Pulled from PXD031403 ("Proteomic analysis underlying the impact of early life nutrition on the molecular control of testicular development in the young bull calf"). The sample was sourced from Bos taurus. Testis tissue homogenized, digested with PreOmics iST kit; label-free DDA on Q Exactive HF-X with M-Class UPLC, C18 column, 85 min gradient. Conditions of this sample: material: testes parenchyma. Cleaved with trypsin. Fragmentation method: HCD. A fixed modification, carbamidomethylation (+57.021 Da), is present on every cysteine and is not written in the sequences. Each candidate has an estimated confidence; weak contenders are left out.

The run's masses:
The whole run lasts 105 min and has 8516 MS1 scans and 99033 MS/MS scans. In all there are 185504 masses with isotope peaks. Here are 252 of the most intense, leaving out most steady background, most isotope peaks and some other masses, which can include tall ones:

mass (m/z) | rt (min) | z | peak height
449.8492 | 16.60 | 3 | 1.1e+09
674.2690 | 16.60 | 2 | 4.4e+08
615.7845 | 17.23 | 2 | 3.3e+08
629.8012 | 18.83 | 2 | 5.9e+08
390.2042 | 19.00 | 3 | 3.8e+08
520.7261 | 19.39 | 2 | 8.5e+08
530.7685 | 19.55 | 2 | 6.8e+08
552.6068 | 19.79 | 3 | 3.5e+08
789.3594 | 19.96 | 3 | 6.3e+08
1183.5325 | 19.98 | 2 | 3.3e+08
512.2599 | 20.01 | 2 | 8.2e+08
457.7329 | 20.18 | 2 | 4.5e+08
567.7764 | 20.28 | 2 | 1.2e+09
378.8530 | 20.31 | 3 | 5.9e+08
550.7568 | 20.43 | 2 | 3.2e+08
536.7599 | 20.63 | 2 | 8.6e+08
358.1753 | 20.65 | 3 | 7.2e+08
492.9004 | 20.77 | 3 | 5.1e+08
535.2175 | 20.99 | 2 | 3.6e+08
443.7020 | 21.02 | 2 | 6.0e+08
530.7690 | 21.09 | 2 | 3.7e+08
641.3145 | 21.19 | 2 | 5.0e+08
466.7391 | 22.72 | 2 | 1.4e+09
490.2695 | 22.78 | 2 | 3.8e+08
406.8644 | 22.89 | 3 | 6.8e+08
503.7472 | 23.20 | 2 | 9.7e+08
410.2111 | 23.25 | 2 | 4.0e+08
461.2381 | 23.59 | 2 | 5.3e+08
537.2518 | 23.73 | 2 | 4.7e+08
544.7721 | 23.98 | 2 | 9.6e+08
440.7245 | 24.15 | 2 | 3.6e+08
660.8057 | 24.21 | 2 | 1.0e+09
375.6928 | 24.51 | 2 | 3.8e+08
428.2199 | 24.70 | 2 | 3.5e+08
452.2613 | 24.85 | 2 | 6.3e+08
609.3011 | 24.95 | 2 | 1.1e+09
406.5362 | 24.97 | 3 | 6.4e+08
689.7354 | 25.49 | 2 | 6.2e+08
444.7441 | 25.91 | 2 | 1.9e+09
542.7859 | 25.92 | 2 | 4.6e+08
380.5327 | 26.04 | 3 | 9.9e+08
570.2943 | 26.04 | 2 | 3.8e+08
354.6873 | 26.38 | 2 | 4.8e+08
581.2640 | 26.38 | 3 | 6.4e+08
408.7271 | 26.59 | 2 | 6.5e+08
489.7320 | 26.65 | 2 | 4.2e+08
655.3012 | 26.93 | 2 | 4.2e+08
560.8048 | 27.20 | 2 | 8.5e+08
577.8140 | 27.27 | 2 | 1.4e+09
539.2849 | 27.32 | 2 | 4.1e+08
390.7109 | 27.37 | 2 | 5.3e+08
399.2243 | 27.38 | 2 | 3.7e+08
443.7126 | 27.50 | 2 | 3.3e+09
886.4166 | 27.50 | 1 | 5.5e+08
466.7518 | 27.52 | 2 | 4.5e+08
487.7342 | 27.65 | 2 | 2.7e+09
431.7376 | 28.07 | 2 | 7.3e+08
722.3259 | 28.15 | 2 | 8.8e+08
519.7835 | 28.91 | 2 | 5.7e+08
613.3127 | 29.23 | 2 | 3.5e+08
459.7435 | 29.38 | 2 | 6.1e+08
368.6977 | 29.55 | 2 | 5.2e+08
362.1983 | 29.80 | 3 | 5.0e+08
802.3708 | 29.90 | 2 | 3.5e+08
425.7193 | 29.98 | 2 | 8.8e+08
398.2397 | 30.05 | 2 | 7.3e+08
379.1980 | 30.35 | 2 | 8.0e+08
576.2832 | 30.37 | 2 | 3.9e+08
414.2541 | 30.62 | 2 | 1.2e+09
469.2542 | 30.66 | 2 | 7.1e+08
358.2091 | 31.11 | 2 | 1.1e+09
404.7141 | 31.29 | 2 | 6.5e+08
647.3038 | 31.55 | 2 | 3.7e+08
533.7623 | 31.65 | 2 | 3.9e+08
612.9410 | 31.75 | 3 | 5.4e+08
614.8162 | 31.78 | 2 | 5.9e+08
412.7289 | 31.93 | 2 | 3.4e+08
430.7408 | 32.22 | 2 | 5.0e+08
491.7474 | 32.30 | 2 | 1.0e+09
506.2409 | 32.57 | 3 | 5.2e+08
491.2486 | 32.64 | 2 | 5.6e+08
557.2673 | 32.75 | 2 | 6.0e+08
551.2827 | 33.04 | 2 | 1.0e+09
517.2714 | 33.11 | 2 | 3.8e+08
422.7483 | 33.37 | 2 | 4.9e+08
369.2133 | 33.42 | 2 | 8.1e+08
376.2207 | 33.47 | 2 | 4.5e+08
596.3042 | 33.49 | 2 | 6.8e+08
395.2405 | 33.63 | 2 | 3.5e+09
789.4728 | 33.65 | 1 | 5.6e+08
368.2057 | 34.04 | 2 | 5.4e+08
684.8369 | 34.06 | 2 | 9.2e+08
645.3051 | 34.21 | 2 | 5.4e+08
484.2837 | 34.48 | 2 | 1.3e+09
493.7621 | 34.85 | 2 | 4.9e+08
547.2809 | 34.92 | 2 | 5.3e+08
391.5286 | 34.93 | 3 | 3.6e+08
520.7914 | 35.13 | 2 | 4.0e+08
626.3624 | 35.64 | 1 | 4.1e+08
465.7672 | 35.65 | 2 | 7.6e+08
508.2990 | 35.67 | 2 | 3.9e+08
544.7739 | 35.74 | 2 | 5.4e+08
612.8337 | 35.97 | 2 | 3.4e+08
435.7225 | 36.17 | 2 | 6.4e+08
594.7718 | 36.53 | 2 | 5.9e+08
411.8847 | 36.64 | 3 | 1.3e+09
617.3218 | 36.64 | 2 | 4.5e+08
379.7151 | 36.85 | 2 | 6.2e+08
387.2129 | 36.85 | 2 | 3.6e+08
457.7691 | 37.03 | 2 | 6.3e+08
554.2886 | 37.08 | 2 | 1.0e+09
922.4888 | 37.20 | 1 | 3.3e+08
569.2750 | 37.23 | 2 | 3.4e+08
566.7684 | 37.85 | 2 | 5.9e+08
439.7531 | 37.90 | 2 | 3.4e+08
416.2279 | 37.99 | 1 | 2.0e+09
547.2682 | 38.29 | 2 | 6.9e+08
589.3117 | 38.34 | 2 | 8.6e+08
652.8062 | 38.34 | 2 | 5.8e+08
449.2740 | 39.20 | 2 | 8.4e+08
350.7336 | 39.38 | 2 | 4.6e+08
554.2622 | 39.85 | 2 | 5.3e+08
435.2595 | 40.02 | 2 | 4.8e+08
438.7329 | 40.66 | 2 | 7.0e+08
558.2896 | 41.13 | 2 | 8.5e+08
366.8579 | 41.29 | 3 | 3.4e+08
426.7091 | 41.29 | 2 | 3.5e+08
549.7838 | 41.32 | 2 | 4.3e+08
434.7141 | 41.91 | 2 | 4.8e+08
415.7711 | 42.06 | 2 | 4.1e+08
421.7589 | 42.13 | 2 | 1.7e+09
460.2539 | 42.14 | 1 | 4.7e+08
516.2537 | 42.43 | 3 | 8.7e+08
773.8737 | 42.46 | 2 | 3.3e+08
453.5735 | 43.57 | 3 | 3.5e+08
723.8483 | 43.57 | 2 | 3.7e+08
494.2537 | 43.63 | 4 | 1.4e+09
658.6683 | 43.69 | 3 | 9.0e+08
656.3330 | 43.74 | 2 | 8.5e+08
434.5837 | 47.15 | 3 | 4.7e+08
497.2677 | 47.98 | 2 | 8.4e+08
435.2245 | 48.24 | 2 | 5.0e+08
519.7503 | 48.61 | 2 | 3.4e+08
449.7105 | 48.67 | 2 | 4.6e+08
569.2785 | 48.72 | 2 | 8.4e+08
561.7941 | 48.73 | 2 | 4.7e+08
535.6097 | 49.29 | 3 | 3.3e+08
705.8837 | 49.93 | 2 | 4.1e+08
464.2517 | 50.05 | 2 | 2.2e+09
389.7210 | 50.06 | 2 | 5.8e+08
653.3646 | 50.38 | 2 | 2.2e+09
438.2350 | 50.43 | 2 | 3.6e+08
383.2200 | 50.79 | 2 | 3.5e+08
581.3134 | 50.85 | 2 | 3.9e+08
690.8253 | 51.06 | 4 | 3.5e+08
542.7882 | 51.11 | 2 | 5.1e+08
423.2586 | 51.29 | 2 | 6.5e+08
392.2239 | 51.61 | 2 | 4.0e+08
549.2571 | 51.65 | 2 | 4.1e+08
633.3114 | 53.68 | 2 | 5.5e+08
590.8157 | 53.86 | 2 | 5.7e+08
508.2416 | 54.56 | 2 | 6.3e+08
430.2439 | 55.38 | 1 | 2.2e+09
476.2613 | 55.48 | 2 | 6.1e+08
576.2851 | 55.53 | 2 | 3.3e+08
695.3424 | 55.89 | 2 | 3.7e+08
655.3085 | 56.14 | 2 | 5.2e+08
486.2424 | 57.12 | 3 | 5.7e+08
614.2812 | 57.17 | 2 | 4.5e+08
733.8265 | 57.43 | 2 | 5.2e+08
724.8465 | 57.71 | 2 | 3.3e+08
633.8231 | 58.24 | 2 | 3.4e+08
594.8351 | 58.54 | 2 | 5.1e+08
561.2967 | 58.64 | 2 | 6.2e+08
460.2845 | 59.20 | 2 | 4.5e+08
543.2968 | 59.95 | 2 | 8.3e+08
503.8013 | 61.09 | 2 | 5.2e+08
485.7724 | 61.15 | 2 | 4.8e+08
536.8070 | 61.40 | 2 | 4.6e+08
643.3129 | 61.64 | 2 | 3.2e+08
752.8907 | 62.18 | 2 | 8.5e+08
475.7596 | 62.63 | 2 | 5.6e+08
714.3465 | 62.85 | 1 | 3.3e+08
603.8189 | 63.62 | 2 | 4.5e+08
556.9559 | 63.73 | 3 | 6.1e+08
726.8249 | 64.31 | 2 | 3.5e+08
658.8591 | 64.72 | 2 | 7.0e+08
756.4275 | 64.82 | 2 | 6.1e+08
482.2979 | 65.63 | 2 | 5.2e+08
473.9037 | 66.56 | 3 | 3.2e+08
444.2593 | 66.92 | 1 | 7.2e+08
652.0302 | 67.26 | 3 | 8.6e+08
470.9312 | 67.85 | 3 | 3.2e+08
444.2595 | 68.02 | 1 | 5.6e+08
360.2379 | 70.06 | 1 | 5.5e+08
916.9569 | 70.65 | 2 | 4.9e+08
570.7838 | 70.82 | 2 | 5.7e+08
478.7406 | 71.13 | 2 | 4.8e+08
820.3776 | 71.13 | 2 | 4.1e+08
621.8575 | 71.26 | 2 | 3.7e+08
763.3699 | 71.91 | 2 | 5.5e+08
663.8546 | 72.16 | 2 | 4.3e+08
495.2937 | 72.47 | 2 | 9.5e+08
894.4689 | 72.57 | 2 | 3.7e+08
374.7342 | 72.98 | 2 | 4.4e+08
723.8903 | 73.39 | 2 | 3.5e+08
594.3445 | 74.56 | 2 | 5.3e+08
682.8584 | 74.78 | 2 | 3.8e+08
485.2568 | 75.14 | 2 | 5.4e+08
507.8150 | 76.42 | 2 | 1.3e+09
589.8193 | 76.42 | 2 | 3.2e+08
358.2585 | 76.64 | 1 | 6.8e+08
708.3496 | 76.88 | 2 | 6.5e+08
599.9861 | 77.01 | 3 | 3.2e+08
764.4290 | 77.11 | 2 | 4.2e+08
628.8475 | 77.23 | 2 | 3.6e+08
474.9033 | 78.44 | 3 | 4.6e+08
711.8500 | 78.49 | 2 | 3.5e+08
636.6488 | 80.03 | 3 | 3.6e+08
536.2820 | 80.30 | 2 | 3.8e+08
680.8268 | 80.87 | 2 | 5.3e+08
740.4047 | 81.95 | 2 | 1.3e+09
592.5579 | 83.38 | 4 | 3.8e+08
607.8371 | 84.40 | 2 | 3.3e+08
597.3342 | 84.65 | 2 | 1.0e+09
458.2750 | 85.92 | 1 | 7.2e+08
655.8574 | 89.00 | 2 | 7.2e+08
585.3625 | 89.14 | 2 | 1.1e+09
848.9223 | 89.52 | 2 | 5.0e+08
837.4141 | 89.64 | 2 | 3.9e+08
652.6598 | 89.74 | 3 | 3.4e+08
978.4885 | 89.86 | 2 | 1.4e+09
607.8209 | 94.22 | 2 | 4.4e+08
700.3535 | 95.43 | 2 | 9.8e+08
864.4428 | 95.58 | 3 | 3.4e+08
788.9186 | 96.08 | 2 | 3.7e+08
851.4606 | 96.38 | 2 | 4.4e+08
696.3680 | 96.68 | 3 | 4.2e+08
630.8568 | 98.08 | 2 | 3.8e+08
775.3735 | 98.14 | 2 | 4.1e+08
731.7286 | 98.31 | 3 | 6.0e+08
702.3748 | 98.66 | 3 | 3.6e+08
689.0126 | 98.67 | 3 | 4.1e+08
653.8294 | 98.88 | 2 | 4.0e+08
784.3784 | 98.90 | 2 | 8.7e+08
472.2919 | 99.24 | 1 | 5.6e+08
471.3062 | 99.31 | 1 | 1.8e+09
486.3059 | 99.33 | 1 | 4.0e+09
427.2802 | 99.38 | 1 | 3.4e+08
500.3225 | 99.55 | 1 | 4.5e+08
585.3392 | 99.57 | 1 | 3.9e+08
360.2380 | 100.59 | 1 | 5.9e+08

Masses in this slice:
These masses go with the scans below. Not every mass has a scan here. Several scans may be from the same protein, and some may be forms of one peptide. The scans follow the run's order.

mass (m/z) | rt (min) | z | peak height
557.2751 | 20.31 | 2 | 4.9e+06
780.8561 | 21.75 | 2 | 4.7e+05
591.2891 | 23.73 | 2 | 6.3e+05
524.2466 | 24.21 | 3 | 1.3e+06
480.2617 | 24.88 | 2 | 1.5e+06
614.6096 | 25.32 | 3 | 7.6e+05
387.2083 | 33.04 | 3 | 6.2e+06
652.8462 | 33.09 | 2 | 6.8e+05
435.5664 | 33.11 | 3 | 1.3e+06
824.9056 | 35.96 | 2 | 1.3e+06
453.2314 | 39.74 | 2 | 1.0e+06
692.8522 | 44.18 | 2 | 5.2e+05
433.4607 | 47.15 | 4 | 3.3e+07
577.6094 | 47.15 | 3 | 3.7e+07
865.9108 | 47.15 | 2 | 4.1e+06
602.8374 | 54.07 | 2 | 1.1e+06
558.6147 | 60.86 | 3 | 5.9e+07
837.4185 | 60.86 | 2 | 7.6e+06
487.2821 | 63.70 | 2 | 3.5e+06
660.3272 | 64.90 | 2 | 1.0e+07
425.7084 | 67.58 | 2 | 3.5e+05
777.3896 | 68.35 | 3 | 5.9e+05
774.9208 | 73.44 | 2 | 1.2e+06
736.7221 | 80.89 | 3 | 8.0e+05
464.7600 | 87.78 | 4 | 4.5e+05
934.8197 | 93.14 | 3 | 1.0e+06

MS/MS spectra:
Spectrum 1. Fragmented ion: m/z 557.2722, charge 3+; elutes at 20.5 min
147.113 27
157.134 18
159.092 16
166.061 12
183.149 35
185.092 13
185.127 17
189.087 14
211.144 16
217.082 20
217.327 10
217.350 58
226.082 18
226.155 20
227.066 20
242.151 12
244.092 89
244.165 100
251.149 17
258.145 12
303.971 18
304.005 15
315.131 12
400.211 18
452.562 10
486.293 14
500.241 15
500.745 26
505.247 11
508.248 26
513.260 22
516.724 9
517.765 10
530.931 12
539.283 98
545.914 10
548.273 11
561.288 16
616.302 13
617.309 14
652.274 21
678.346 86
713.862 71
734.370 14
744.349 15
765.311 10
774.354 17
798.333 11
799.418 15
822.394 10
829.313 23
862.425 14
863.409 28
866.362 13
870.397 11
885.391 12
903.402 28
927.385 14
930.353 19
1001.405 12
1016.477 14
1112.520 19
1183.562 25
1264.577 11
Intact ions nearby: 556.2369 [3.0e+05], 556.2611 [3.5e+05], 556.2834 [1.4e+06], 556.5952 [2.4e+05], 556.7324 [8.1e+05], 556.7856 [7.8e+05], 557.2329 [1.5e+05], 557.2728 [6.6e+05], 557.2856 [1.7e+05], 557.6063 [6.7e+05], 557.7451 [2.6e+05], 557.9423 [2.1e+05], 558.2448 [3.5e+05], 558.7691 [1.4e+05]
Possible identities:
  DQAPERKDEDLEPK - 0.85
From: Microtubule associated protein 1A (MAP1A, A0A3Q1M9Z4)
Ions assigned: y1 (147.113); b2-H2O (226.082); y2-H2O (226.155); b2-NH3 (227.066); b2 (244.092); y2 (244.165); b3 (315.131); y11 3+ (452.562); y4 (486.293); y11 2+ (678.346); y12 2+ (713.862)

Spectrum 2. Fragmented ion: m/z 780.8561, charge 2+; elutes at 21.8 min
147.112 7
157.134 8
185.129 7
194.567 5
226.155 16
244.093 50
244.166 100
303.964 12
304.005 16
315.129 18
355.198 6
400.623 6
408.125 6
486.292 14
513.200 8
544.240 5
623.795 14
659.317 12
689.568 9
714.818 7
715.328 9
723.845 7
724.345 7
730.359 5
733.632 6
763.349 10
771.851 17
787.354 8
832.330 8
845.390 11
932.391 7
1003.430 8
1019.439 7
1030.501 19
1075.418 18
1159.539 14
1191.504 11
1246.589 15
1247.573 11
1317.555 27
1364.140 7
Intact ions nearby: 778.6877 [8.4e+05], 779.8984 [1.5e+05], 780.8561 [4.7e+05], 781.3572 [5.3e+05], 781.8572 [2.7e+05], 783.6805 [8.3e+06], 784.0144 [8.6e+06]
Possible identities:
  DQASEGKDEDLEPK - 0.99
From: Microtubule associated protein 1A (MAP1A, A0A3Q1M9Z4)
Ions assigned: y1 (147.112); y2-H2O (226.155); b2 (244.093); y2 (244.166); b3 (315.129); y3-H2O (355.198); y4 (486.292); b5-H2O (513.200); y11 2+ (623.795); y12 2+ (659.317); y13-NH3 2+ (714.818); y6 (730.359); prec-H2O 2+ (771.851); y7 (845.390); y9 (1030.501); b10 (1075.418); y10 (1159.539); y11 (1246.589); b12 (1317.555)

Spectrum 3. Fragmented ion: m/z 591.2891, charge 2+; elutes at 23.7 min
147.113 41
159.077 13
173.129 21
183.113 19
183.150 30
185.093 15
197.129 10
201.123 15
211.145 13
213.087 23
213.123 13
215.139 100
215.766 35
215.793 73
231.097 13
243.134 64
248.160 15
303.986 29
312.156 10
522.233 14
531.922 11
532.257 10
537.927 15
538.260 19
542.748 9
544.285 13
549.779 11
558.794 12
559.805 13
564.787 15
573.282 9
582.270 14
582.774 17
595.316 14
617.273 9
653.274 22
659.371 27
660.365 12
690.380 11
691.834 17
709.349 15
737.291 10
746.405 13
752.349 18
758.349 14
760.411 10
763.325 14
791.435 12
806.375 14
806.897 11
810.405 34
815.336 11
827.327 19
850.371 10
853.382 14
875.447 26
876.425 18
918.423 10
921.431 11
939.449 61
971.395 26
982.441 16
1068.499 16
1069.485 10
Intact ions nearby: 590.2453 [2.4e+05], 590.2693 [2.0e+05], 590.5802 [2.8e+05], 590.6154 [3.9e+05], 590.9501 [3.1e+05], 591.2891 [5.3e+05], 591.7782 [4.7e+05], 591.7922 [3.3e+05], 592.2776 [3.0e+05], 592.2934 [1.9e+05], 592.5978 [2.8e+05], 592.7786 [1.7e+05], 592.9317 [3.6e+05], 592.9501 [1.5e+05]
Possible identities:
  LEETNSM(+15.99)LTK - 0.99
From: Rho-associated protein kinase (ROCK1, F1MF50)
Ions assigned: y1 (147.113); a2 (215.139); b2 (243.134); y2 (248.160); prec-NH3 2+ (582.774); y5 (595.316); y6 (709.349); y7-CH4SO (746.405); y7 (810.405); y8-CH4SO (875.447); y8-H2O (921.431); y8 (939.449); y9 (1068.499)
Looks chimeric with: VTETVMNGGM(+15.99)K [z=2] - b2 (201.123); y5 (522.233); y6 (653.274); y7 (752.349); y9 (982.441)

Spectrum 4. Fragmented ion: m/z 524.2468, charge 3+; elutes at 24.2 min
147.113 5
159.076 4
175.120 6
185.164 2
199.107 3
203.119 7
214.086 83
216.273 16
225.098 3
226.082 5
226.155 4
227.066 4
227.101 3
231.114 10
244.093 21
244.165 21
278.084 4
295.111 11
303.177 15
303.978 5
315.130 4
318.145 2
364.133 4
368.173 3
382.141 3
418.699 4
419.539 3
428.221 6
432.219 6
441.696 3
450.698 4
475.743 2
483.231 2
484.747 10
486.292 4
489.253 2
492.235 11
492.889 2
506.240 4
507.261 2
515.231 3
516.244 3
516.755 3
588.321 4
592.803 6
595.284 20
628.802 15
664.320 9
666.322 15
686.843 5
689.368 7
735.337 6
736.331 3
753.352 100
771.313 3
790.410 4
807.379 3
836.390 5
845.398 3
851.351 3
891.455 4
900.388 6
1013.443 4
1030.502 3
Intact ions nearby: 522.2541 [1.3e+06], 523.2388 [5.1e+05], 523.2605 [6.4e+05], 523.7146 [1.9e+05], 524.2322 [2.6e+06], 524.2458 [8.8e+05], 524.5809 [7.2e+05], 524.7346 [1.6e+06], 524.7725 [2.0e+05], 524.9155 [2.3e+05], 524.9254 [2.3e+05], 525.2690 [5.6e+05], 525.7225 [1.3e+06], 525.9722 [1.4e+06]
Possible identities:
  DQAPEGKDEDLEPK - 0.99
From: Microtubule associated protein 1A (MAP1A, A0A3Q1M9Z4)
Ions assigned: y1 (147.113); b2-H2O (226.082); y2-H2O (226.155); b2-NH3 (227.066); b2 (244.093); y2 (244.165); b3 (315.130); y11 3+ (419.539); y4 (486.292); y11 2+ (628.802); y12 2+ (664.320); y9 (1030.502)
Looks chimeric with: FM(+15.99)SAYEQR [z=2] - y1 (175.120); b2 (295.111); y2 (303.177); b3 (382.141); y3 (432.219); y4 (595.284); y5 (666.322); y6 (753.352); y7 (900.388)

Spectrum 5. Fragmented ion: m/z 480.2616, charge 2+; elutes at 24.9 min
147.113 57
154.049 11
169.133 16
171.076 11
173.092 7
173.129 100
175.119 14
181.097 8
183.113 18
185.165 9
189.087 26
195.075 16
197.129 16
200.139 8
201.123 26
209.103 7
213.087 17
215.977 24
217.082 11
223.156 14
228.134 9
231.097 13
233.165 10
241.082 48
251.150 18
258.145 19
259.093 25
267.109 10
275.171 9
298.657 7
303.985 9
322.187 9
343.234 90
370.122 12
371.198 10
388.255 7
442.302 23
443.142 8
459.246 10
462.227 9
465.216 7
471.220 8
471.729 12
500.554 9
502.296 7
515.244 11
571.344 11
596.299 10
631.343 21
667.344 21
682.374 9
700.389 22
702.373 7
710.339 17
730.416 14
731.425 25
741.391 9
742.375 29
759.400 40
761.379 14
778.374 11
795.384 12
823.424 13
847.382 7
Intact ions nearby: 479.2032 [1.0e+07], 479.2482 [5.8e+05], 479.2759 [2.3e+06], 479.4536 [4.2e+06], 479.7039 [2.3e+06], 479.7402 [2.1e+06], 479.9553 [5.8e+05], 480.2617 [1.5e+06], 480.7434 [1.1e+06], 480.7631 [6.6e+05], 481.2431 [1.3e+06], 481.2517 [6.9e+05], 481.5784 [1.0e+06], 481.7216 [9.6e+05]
Possible identities:
  SLQENLQK - 0.99
From: Rho-associated protein kinase (ROCK1, F1MF50)
Ions assigned: y1 (147.113); a2 (173.129); b2-H2O (183.113); b2 (201.123); y2-NH3 (258.145); y2 (275.171); y6-H2O 2+ (371.198); y3 (388.255); y4 (502.296); y5 (631.343); b6-H2O (667.344); y6-H2O (741.391); y6-NH3 (742.375); y6 (759.400)
Looks chimeric with: EEEEVPVK [z=2] - b2 (259.093); y3 (343.234); y4 (442.302); y5 (571.344); y6 (700.389)

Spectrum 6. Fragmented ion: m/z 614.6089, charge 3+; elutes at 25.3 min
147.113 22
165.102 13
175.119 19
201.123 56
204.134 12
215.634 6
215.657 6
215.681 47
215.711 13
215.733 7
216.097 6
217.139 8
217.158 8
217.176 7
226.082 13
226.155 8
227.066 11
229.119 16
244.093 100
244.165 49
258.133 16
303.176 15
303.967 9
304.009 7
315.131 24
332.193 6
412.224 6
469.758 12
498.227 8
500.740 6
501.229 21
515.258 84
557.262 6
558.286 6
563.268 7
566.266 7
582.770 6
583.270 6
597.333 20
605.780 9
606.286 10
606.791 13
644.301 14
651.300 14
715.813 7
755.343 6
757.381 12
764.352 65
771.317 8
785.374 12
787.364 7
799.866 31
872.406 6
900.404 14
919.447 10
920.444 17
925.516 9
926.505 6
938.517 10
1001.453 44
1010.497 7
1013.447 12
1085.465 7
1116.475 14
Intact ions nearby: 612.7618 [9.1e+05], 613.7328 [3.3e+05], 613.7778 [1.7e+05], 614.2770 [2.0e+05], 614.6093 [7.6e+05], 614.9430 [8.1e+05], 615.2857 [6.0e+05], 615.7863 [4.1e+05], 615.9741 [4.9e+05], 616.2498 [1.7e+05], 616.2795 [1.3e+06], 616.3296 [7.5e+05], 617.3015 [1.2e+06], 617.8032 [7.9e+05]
Possible identities:
  DQAPEGKDEDLEPQDR - 0.99
From: Microtubule associated protein 1A (MAP1A, A0A3Q1M9Z4)
Ions assigned: y1 (175.119); int(DL-CO) (201.123); a2 (216.097); b2-H2O (226.082); b2-NH3 (227.066); int(DL) (229.119); b2 (244.093); y4 2+ (258.133); b3 (315.131); y4-NH3 (498.227); y8 2+ (501.229); y4 (515.258); y5 (644.301); y11 2+ (651.300); y12 2+ (715.813); y13-H2O 2+ (755.343); y6 (757.381); y13 2+ (764.352); y14 2+ (799.866); y7 (872.406); y8 (1001.453); y9 (1116.475)

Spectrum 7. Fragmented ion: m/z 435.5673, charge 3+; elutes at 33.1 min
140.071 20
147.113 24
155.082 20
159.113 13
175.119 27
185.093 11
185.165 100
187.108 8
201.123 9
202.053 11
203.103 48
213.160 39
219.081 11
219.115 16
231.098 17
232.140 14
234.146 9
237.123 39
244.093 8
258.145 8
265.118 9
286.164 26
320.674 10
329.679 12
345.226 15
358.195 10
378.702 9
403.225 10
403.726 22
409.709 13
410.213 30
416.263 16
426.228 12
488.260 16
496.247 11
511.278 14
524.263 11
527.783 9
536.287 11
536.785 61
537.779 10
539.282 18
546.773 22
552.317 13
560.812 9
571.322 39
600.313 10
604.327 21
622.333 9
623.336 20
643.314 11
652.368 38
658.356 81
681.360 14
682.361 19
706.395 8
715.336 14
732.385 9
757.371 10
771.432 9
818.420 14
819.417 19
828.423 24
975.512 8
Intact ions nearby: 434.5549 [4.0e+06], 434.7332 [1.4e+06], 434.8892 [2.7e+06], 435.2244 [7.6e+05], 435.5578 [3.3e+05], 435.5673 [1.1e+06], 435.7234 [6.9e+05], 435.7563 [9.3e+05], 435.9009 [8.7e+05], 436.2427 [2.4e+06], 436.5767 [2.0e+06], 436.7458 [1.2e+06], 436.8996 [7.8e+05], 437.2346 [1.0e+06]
Possible identities:
  VITYLDHSTQK - 0.99
From: Cullin 4A (CUL4A, F1N3S4)
Ions assigned: y1 (147.113); a2 (185.165); b2 (213.160); y2-NH3 (258.145); y8 2+ (496.247); y9 2+ (546.773); y5 (600.313); y6 (715.336); y7 (828.423)

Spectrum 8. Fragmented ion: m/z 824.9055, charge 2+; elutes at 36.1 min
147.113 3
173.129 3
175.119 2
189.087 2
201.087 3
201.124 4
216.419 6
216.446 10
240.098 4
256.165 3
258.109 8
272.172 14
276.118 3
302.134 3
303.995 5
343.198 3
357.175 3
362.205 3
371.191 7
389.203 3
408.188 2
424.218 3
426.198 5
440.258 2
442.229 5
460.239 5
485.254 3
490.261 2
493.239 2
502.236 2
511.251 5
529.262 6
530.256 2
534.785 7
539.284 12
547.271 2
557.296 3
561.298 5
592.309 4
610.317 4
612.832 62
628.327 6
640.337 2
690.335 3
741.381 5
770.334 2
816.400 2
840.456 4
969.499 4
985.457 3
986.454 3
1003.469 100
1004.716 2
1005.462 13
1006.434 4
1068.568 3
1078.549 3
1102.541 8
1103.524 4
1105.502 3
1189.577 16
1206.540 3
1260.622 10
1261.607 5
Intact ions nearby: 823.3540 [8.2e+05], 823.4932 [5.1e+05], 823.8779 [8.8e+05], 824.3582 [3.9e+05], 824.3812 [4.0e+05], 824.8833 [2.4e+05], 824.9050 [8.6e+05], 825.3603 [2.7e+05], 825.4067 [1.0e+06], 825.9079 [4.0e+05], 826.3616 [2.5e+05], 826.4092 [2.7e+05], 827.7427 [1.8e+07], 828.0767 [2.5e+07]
Possible identities:
  STSLASVPSEEAQQSK - 0.99
From: Protein phosphatase 1 regulatory subunit 9A (PPP1R9A, A0A3Q1LTT3)
Ions assigned: y1 (147.113); int(SL-CO) (173.129); b2 (189.087); int(EA) (201.087); int(SL) (201.124); b3-H2O (258.109); b3 (276.118); y3 (362.205); b4-H2O (371.191); b4 (389.203); b5-H2O (442.229); b5 (460.239); y4 (490.261); y9-H2O 2+ (493.239); y9 2+ (502.236); b6-H2O (529.262); b6 (547.271); y5 (561.298); b7-H2O (628.327); y6 (690.335); prec-NH3 2+ (816.400); y9-H2O (985.457); y9-NH3 (986.454); y9 (1003.469); y10 (1102.541); y11 (1189.577); y12 (1260.622)

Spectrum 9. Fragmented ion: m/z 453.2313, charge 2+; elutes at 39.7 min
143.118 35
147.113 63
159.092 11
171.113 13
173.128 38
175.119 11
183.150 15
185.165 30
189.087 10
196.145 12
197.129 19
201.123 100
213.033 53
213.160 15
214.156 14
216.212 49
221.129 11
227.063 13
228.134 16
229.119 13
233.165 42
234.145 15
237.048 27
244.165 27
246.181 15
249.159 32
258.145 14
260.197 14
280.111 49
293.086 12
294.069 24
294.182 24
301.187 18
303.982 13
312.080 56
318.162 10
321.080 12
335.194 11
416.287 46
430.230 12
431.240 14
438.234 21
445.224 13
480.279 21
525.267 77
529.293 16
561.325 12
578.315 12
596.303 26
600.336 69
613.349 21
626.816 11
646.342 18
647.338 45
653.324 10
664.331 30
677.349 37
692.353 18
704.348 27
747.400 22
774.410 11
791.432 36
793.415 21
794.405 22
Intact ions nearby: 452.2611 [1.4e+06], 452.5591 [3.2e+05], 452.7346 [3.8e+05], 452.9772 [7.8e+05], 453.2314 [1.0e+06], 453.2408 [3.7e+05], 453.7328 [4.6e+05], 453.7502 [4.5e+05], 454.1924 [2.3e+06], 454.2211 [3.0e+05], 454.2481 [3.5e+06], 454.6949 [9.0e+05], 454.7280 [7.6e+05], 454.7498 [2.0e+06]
Possible identities:
  DIM(+15.99)VHFK - 0.90
From: Cullin 4A (CUL4A, F1N3S4)
Ions assigned: y1 (147.113); a2 (201.123); b2 (229.119); y2 (294.182); y3 (431.240); y5-CH4SO (613.349); y5 (677.349)

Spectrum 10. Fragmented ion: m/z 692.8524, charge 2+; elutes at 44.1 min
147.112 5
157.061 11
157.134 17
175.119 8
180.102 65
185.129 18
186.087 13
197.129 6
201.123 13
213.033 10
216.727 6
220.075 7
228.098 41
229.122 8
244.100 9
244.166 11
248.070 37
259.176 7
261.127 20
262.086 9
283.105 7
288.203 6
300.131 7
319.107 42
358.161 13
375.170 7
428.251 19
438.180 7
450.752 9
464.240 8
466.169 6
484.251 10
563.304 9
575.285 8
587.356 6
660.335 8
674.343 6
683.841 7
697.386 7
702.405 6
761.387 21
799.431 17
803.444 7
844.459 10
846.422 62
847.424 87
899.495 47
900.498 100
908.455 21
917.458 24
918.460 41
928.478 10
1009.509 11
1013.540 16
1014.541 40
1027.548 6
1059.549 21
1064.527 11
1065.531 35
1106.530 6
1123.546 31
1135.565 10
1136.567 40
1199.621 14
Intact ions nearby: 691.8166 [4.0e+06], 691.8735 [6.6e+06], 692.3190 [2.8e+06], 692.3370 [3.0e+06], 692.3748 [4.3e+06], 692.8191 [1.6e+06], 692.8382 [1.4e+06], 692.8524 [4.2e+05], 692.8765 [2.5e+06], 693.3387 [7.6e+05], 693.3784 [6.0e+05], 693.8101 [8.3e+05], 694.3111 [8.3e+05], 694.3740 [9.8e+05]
Possible identities:
  DLEVEPVQQAEK - 0.90
From: Rho-associated protein kinase (ROCK1, F1MF50)
Ions assigned: y1 (147.112); a2 (201.123); b2 (229.122); b3 (358.161); prec-H2O 2+ (683.841); y7 (799.431); y8 (928.478); y9 (1027.548)
Looks chimeric with: IM(+15.99)NTFSVM(+15.99)PSPK [z=2] - y2 (244.166); b2 (261.127); b3 (375.170); y4 (428.251); y5 (575.285); y7 (761.387); y8 (908.455); y9 (1009.509); y10 (1123.546)

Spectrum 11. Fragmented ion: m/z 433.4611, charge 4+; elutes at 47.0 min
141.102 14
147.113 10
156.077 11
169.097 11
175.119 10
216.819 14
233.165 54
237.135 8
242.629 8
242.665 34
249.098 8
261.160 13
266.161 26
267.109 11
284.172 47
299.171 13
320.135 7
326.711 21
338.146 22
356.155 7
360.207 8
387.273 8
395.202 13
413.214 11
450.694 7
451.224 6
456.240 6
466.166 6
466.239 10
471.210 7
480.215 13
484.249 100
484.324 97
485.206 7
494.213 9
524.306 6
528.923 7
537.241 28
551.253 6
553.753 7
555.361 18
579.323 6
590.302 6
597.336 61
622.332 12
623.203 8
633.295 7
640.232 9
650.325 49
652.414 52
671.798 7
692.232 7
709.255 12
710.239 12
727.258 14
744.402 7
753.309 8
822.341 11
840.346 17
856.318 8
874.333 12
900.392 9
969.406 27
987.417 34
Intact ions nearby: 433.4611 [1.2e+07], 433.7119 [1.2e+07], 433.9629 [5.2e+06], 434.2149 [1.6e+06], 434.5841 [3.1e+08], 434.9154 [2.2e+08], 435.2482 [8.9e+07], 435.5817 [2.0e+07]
Possible identities:
  FLQDHGSDSFLAEHK - 0.99
From: Peptidyl-prolyl cis-trans isomerase FKBP3 (FKBP3, P26884)
Ions assigned: y1 (147.113); a2 (233.165); y4 2+ (242.629); int(EH-H2O) (249.098); b2 (261.160); y2-H2O (266.161); int(EH) (267.109); y2 (284.172); y5 2+ (299.171); int(AEH-H2O) (320.135); int(AEH) (338.146); y3-H2O (395.202); y3 (413.214); b8 2+ (450.694); y4-H2O (466.239); y4 (484.249); b9-H2O 2+ (485.206); b9 2+ (494.213); y5-H2O (579.323); y5 (597.336); y12 2+ (671.798); y6 (744.402); b8 (900.392); b9-H2O (969.406); b9 (987.417)

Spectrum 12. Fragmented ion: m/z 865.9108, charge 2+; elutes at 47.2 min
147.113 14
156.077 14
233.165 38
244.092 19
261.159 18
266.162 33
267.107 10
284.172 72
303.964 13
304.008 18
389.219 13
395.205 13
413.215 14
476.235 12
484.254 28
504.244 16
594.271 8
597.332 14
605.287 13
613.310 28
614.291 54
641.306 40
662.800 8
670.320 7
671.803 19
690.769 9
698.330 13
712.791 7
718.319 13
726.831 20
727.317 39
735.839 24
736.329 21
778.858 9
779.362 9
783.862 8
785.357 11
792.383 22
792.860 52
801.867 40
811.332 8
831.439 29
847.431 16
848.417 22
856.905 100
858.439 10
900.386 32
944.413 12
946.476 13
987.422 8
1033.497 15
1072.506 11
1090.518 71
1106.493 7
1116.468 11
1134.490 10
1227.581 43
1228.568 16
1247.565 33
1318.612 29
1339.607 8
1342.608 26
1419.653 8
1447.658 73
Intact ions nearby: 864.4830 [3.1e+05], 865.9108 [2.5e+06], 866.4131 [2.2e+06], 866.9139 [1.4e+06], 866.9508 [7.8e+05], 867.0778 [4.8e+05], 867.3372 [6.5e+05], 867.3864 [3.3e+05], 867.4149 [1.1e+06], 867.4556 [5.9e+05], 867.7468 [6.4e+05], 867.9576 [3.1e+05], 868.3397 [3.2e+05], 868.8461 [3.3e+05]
The same neutral mass as scan 11, in a different charge state and at about the same time. Shared peaks include scan 11's b8, b9, y1, y2, y3, y4, y5 and y12 2+.
Possible identities:
  FLQDHGSDSFLAEHK - 0.99
From: Peptidyl-prolyl cis-trans isomerase FKBP3 (FKBP3, P26884)
Ions assigned: y1 (147.113); a2 (233.165); int(QD) (244.092); b2 (261.159); y2-H2O (266.162); int(EH) (267.107); y2 (284.172); b3 (389.219); y3-H2O (395.205); y3 (413.215); y4 (484.254); b4 (504.244); y5 (597.332); y11-H2O 2+ (605.287); a5 (613.310); y11 2+ (614.291); b5 (641.306); y12-H2O 2+ (662.800); y12 2+ (671.803); b6 (698.330); y13-H2O 2+ (726.831); y13-NH3 2+ (727.317); y13 2+ (735.839); b14-H2O 2+ (783.862); b7 (785.357); y14 2+ (792.383); b14 2+ (792.860); y7 (831.439); prec-H2O 2+ (856.905); b8 (900.386); y8 (946.476); b9 (987.422); y9 (1033.497); y10-H2O (1072.506); y10 (1090.518); a10 (1106.493); b10-H2O (1116.468); b10 (1134.490); y11 (1227.581); b11 (1247.565); b12 (1318.612); y12 (1342.608); a13 (1419.653); b13 (1447.658)

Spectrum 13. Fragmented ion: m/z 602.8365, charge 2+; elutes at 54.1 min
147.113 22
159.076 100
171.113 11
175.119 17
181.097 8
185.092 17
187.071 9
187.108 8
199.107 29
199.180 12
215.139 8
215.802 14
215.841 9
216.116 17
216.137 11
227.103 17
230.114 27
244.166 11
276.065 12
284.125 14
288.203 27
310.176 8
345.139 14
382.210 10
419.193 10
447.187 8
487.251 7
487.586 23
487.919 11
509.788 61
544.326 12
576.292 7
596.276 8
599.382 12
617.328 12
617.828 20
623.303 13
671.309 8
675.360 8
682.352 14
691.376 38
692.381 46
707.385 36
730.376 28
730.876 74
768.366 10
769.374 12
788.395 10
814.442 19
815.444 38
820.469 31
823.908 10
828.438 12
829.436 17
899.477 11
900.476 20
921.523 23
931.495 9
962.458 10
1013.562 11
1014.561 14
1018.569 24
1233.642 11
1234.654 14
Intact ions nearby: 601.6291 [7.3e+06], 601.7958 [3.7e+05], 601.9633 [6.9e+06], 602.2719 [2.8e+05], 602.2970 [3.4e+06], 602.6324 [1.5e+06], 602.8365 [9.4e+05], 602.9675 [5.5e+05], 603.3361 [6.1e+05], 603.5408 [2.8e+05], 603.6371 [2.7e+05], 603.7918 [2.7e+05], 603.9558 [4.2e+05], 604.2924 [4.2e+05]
Possible identities:
  VSPTLYQQLR - 0.99
From: Cullin 4A (CUL4A, F1N3S4)
Ions assigned: y1 (175.119); b2 (187.108); y2 (288.203); y8 2+ (509.788); y4 (544.326); y5 (707.385); y6 (820.469); y7 (921.523); y8 (1018.569)
Looks chimeric with: SAADPEGYLAHPVNAYK [z=3] - y1 (147.113); b2 (159.076); b3 (230.114); y2 (310.176); b4 (345.139); y6 (691.376); y7 (828.438); y8 (899.477)

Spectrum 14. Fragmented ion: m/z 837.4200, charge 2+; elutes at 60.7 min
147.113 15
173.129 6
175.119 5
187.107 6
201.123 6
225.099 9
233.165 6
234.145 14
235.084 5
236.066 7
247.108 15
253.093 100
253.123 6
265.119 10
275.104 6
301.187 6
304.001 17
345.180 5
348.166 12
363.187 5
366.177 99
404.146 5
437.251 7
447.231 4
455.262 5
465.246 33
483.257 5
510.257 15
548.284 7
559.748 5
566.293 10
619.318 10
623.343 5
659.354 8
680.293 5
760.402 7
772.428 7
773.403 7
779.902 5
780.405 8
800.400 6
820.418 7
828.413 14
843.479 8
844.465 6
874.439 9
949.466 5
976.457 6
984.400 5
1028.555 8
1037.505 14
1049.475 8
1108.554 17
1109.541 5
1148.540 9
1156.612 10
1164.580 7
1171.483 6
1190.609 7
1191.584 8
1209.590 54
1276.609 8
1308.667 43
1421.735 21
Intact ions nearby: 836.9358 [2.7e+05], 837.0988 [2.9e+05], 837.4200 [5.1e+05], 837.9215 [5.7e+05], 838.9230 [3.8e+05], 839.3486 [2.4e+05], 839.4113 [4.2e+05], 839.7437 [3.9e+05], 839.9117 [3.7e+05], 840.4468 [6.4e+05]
Possible identities:
  DHLVTAYNHLFESK - 0.99
From: Peptidyl-prolyl cis-trans isomerase FKBP3 (FKBP3, P26884)
Ions assigned: y1 (147.113); int(VT-CO) (173.129); int(VT) (201.123); a2 (225.099); y2 (234.145); b2-H2O (235.084); b2 (253.093); y3-H2O (345.180); b3-H2O (348.166); y3 (363.187); b3 (366.177); a4 (437.251); b4-H2O (447.231); b4 (465.246); y4 (510.257); b5-H2O (548.284); b5 (566.293); b6-H2O (619.318); y5 (623.343); y6 (760.402); y13 2+ (779.902); y13 2+ isotope (780.405); b7 (800.400); prec-H2O 2+ (828.413); y7 (874.439); y8 (1037.505); y9 (1108.554); b10 (1164.580); y10-H2O (1191.584); y10 (1209.590); y11 (1308.667); y12 (1421.735)

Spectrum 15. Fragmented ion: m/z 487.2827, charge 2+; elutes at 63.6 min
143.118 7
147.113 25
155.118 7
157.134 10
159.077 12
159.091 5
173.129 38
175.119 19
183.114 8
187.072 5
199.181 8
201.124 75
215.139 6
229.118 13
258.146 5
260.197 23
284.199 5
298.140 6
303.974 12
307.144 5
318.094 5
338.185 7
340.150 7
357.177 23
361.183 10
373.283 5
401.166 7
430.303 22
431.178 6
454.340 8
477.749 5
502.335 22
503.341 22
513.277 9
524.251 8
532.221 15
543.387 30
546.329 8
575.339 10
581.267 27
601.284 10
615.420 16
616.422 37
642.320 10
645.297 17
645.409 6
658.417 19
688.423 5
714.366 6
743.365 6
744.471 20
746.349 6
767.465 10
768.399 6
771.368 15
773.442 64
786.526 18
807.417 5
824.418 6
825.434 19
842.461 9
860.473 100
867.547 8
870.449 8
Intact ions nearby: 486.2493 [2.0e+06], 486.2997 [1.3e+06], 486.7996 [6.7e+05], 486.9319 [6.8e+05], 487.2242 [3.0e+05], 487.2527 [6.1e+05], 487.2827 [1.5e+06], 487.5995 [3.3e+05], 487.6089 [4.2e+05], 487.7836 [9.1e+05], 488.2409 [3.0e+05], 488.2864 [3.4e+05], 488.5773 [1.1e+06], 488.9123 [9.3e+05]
Possible identities:
  LSDDIGLLK - 0.99
From: Centromere/kinetochore protein zw10 homolog (ZW10, A0AAF6DLP6)
Ions assigned: y1 (147.113); a2 (173.129); b2-H2O (183.114); b2 (201.124); int(DI) (229.118); y2 (260.197); int(IGL) (284.199); b3-H2O (298.140); int(SDD) (318.094); y3 (373.283); int(DDIG) (401.166); y4 (430.303); b4 (431.178); y5 (543.387); b6 (601.284); y6 (658.417); b7 (714.366); y7 (773.442); y8-H2O (842.461); y8 (860.473)

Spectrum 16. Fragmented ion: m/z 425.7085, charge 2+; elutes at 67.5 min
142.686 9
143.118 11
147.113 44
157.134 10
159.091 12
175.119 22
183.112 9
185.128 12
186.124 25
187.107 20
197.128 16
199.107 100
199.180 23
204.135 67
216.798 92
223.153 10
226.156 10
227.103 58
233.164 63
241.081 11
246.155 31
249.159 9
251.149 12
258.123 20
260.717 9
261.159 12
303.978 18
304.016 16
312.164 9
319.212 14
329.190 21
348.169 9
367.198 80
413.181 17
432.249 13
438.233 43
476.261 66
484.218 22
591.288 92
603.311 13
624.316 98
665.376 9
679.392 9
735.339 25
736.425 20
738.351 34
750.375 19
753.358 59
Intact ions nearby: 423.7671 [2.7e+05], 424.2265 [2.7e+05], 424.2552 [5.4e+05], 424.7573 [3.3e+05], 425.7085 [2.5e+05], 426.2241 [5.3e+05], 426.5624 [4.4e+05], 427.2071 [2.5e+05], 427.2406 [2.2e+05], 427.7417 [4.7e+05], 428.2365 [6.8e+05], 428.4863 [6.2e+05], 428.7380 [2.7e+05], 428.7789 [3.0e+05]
Possible identities:
  PEWAYGK - 0.99
From: Peptidyl-prolyl cis-trans isomerase FKBP3 (FKBP3, P26884)
Ions assigned: y1 (147.113); Imm-W (159.091); y2-H2O (186.124); y2-NH3 (187.107); a2 (199.107); y2 (204.135); b2 (227.103); int(WA) (258.123); y3 (367.198); b3 (413.181); y4 (438.233); b4 (484.218); y5 (624.316); y6-H2O (735.339); y6 (753.358)

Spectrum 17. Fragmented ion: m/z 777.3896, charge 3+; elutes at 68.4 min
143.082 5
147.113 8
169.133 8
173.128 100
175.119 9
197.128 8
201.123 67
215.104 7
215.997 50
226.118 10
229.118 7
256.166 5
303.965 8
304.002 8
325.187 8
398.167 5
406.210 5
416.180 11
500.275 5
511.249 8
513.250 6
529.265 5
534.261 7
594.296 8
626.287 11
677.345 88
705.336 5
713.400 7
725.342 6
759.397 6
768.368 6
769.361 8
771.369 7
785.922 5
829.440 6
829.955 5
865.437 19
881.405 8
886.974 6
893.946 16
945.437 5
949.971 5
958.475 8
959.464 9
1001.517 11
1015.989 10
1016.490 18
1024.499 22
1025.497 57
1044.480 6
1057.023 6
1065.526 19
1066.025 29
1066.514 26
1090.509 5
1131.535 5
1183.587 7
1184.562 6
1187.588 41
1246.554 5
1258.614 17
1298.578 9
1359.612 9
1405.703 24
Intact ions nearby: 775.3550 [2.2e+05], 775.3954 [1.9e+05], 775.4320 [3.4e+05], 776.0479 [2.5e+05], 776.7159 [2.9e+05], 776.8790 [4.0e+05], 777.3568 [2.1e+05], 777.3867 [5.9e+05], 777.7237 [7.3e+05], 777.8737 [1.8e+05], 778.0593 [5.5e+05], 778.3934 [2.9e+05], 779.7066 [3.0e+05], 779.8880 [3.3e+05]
Possible identities:
  TVVDEGPQVFAPLSEENENKK - 0.90
From: Centromere/kinetochore protein zw10 homolog (ZW10, A0AAF6DLP6)
Ions assigned: y1 (147.113); a2 (173.128); b2 (201.123); int(PQV) (325.187); y4-H2O (500.275); y10 2+ (594.296); y15 2+ (865.437); y16 2+ (893.946); y17-NH3 2+ (949.971); y17 2+ (958.475); y18 2+ (1015.989); y18 2+ isotope (1016.490); y19-NH3 2+ (1057.023); y19 2+ (1065.526); y19 2+ isotope (1066.025); y10 (1187.588); y11 (1258.614); y12 (1405.703)
Looks chimeric with: AALDGTPGMIGYGMAK [z=2] - b2 (143.082); b3 (256.166); y4 (406.210); b6 (529.265); y10 (1024.499)

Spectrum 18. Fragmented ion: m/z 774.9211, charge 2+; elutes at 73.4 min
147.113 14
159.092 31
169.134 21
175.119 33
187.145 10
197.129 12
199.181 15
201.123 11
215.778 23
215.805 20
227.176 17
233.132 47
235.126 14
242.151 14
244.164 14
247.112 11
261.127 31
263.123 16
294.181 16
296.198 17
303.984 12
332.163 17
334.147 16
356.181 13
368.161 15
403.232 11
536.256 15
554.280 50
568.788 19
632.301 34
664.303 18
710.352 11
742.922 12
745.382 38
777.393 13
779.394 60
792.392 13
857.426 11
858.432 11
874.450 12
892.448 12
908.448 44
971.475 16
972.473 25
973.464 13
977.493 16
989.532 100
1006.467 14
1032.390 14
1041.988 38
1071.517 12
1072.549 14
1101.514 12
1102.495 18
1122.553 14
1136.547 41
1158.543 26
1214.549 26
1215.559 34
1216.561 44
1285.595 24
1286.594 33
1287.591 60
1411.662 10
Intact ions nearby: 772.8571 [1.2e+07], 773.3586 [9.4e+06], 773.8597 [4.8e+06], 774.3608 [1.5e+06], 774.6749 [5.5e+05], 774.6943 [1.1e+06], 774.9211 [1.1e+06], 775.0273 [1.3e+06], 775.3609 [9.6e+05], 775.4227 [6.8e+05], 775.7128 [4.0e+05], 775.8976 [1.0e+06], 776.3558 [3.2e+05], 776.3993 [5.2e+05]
Possible identities:
  LLSVM(+15.99)PIPEGYSVK - 0.90
From: Adipose-secreted signaling protein (ADISSP, Q2KIM1)
Ions assigned: y1 (147.113); a2 (199.181); b2 (227.176); b3-H2O (296.198); y10 2+ (568.788); prec-CH4SO 2+ (742.922); y7 (779.394); y9 (989.532)

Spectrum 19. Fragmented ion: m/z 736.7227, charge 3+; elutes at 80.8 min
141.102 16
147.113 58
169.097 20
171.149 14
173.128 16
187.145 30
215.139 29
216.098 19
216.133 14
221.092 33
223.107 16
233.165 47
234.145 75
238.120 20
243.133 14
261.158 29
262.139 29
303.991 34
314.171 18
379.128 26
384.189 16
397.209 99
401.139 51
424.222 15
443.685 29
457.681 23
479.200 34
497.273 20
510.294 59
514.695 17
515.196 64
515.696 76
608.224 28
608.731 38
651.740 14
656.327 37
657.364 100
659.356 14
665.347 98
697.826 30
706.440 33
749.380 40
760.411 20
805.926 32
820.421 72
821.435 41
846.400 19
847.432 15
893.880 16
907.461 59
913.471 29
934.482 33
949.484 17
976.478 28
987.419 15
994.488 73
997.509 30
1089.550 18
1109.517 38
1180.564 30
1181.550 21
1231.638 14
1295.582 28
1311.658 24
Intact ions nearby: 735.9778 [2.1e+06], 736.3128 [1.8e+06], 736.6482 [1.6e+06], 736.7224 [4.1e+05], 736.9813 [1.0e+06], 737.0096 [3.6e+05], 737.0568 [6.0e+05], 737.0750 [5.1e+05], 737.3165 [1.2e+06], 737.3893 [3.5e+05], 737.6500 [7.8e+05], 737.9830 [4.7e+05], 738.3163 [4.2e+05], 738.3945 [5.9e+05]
Possible identities:
  ITPASQISVPDLLRPNEDDK - 0.90
From: Centromere/kinetochore protein zw10 homolog (ZW10, A0AAF6DLP6)
Ions assigned: y1 (147.113); a2 (187.145); b2 (215.139); y2 (262.139); y11 2+ (656.327); y18 3+ (665.347); y13 2+ (749.380); y14 2+ (805.926); y16 2+ (913.471); y18 2+ (997.509); y11 (1311.658)
Looks chimeric with: IEAAIWNEIEASK [z=2] - y2 (234.145); b2 (243.133); b3 (314.171); y8 (976.478); y9 (1089.550); y11 (1231.638)

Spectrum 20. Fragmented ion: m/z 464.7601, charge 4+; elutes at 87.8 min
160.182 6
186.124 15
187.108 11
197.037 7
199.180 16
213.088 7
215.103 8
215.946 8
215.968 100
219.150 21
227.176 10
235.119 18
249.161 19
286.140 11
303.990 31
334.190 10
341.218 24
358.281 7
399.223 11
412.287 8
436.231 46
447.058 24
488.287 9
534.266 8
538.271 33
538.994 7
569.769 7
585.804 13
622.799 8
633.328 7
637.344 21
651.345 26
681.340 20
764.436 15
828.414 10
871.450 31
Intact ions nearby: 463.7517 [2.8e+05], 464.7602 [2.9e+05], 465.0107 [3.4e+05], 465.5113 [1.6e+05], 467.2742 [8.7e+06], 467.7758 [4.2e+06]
Possible identities:
  IINVFVDALPHVPEHR - 0.90
From: HEAT repeat-containing protein 1 (HEATR1, F1MDU9)
Ions assigned: a2 (199.180); b2 (227.176); int(VDA) (286.140); int(PHV) (334.190); b3 (341.218); int(VDAL) (399.223); y7 2+ (436.231); y4 (538.271); y10 2+ (585.804); y5 (637.344); y7 (871.450)

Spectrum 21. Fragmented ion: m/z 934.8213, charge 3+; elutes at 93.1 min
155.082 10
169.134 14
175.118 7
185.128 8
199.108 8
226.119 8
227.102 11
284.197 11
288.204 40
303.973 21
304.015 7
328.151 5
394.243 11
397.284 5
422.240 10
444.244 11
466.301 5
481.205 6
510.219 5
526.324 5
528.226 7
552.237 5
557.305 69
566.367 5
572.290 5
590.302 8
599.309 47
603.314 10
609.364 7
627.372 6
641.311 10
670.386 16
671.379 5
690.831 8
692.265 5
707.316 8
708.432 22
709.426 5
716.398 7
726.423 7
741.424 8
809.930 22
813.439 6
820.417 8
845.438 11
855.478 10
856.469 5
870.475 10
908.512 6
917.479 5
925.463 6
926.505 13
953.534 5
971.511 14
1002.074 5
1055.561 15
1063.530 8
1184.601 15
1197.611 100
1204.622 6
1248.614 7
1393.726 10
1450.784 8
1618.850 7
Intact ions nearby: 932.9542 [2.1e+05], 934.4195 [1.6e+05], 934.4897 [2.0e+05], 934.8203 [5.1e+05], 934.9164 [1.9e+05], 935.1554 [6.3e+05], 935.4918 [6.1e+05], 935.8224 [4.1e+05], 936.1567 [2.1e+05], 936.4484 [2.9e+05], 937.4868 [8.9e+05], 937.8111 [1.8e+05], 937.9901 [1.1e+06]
Possible identities:
  AIVLETVEAEEPAGPVPETEALPGDLR - 0.99
From: Microtubule associated protein 1A (MAP1A, A0A3Q1M9Z4)
Ions assigned: int(GP) (155.082); y1 (175.118); b2 (185.128); int(EP-CO) (199.108); int(PAG) (226.119); int(EP) (227.102); b3 (284.197); y2 (288.204); int(PET) (328.151); b4 (397.284); int(PAGPV) (422.240); b5 (526.324); int(PETEA) (528.226); y5 (557.305); y11-H2O 2+ (590.302); y11 2+ (599.309); b6-H2O (609.364); b6 (627.372); int(PETEAL) (641.311); y6 (670.386); b7-H2O (708.432); y7 (741.424); y16 2+ (809.930); b8 (855.478); y8 (870.475); b9-H2O (908.512); b9 (926.505); y9 (971.511); b10 (1055.561); b11 (1184.601); y11 (1197.611); y13 (1393.726); y16 (1618.850)

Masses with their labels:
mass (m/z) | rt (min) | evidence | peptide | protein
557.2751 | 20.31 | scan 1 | DQAPERKDEDLEPK | MAP1A
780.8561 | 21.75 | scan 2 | DQASEGKDEDLEPK | MAP1A
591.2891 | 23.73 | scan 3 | LEETNSM(+15.99)LTK | ROCK1
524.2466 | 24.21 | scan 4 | DQAPEGKDEDLEPK | MAP1A
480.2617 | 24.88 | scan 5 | SLQENLQK | ROCK1
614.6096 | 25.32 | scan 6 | DQAPEGKDEDLEPQDR | MAP1A
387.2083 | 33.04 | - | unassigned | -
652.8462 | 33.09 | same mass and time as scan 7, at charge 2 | VITYLDHSTQK | CUL4A
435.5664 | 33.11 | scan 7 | VITYLDHSTQK | CUL4A
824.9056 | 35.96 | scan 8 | STSLASVPSEEAQQSK | PPP1R9A
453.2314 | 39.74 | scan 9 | DIM(+15.99)VHFK | CUL4A
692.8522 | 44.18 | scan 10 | DLEVEPVQQAEK | ROCK1
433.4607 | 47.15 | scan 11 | FLQDHGSDSFLAEHK | FKBP3
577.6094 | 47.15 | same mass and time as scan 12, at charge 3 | FLQDHGSDSFLAEHK | FKBP3
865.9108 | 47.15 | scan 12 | FLQDHGSDSFLAEHK | FKBP3
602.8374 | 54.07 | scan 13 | VSPTLYQQLR | CUL4A
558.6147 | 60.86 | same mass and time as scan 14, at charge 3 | DHLVTAYNHLFESK | FKBP3
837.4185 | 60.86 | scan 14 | DHLVTAYNHLFESK | FKBP3
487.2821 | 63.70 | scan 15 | LSDDIGLLK | ZW10
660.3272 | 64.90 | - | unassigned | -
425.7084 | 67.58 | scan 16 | PEWAYGK | FKBP3
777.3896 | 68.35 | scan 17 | TVVDEGPQVFAPLSEENENKK | ZW10
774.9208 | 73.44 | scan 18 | LLSVM(+15.99)PIPEGYSVK | ADISSP
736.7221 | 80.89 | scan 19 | ITPASQISVPDLLRPNEDDK | ZW10
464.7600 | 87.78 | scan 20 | IINVFVDALPHVPEHR | HEATR1
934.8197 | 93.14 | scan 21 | AIVLETVEAEEPAGPVPETEALPGDLR | MAP1A

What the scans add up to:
- Scans 1, 2, 4, 6 and 21: 5 peptides of Microtubule associated protein 1A (MAP1A, A0A3Q1M9Z4). These scans cover residues 1328-1354, 1660-1673, 1688-1701, 1716-1731 and 1744-1757 of its 3122 residues.
- Scans 3, 5 and 10: 3 peptides of Rho-associated protein kinase (ROCK1, F1MF50). These scans cover residues 423-430, 941-950 and 1209-1220 of its 1354 residues.
- Scans 7, 9 and 13: 3 peptides of Cullin 4A (CUL4A, F1N3S4). These scans cover residues 100-109, 276-286 and 505-511 of its 838 residues.
- Scans 11, 12, 14 and 16: 3 peptides of Peptidyl-prolyl cis-trans isomerase FKBP3 (FKBP3, P26884). These scans cover residues 28-42, 57-70 and 194-200 of its 224 residues.
- Scans 15, 17 and 19: 3 peptides of Centromere/kinetochore protein zw10 homolog (ZW10, A0AAF6DLP6). These scans cover residues 66-74, 425-444 and 694-714 of its 785 residues.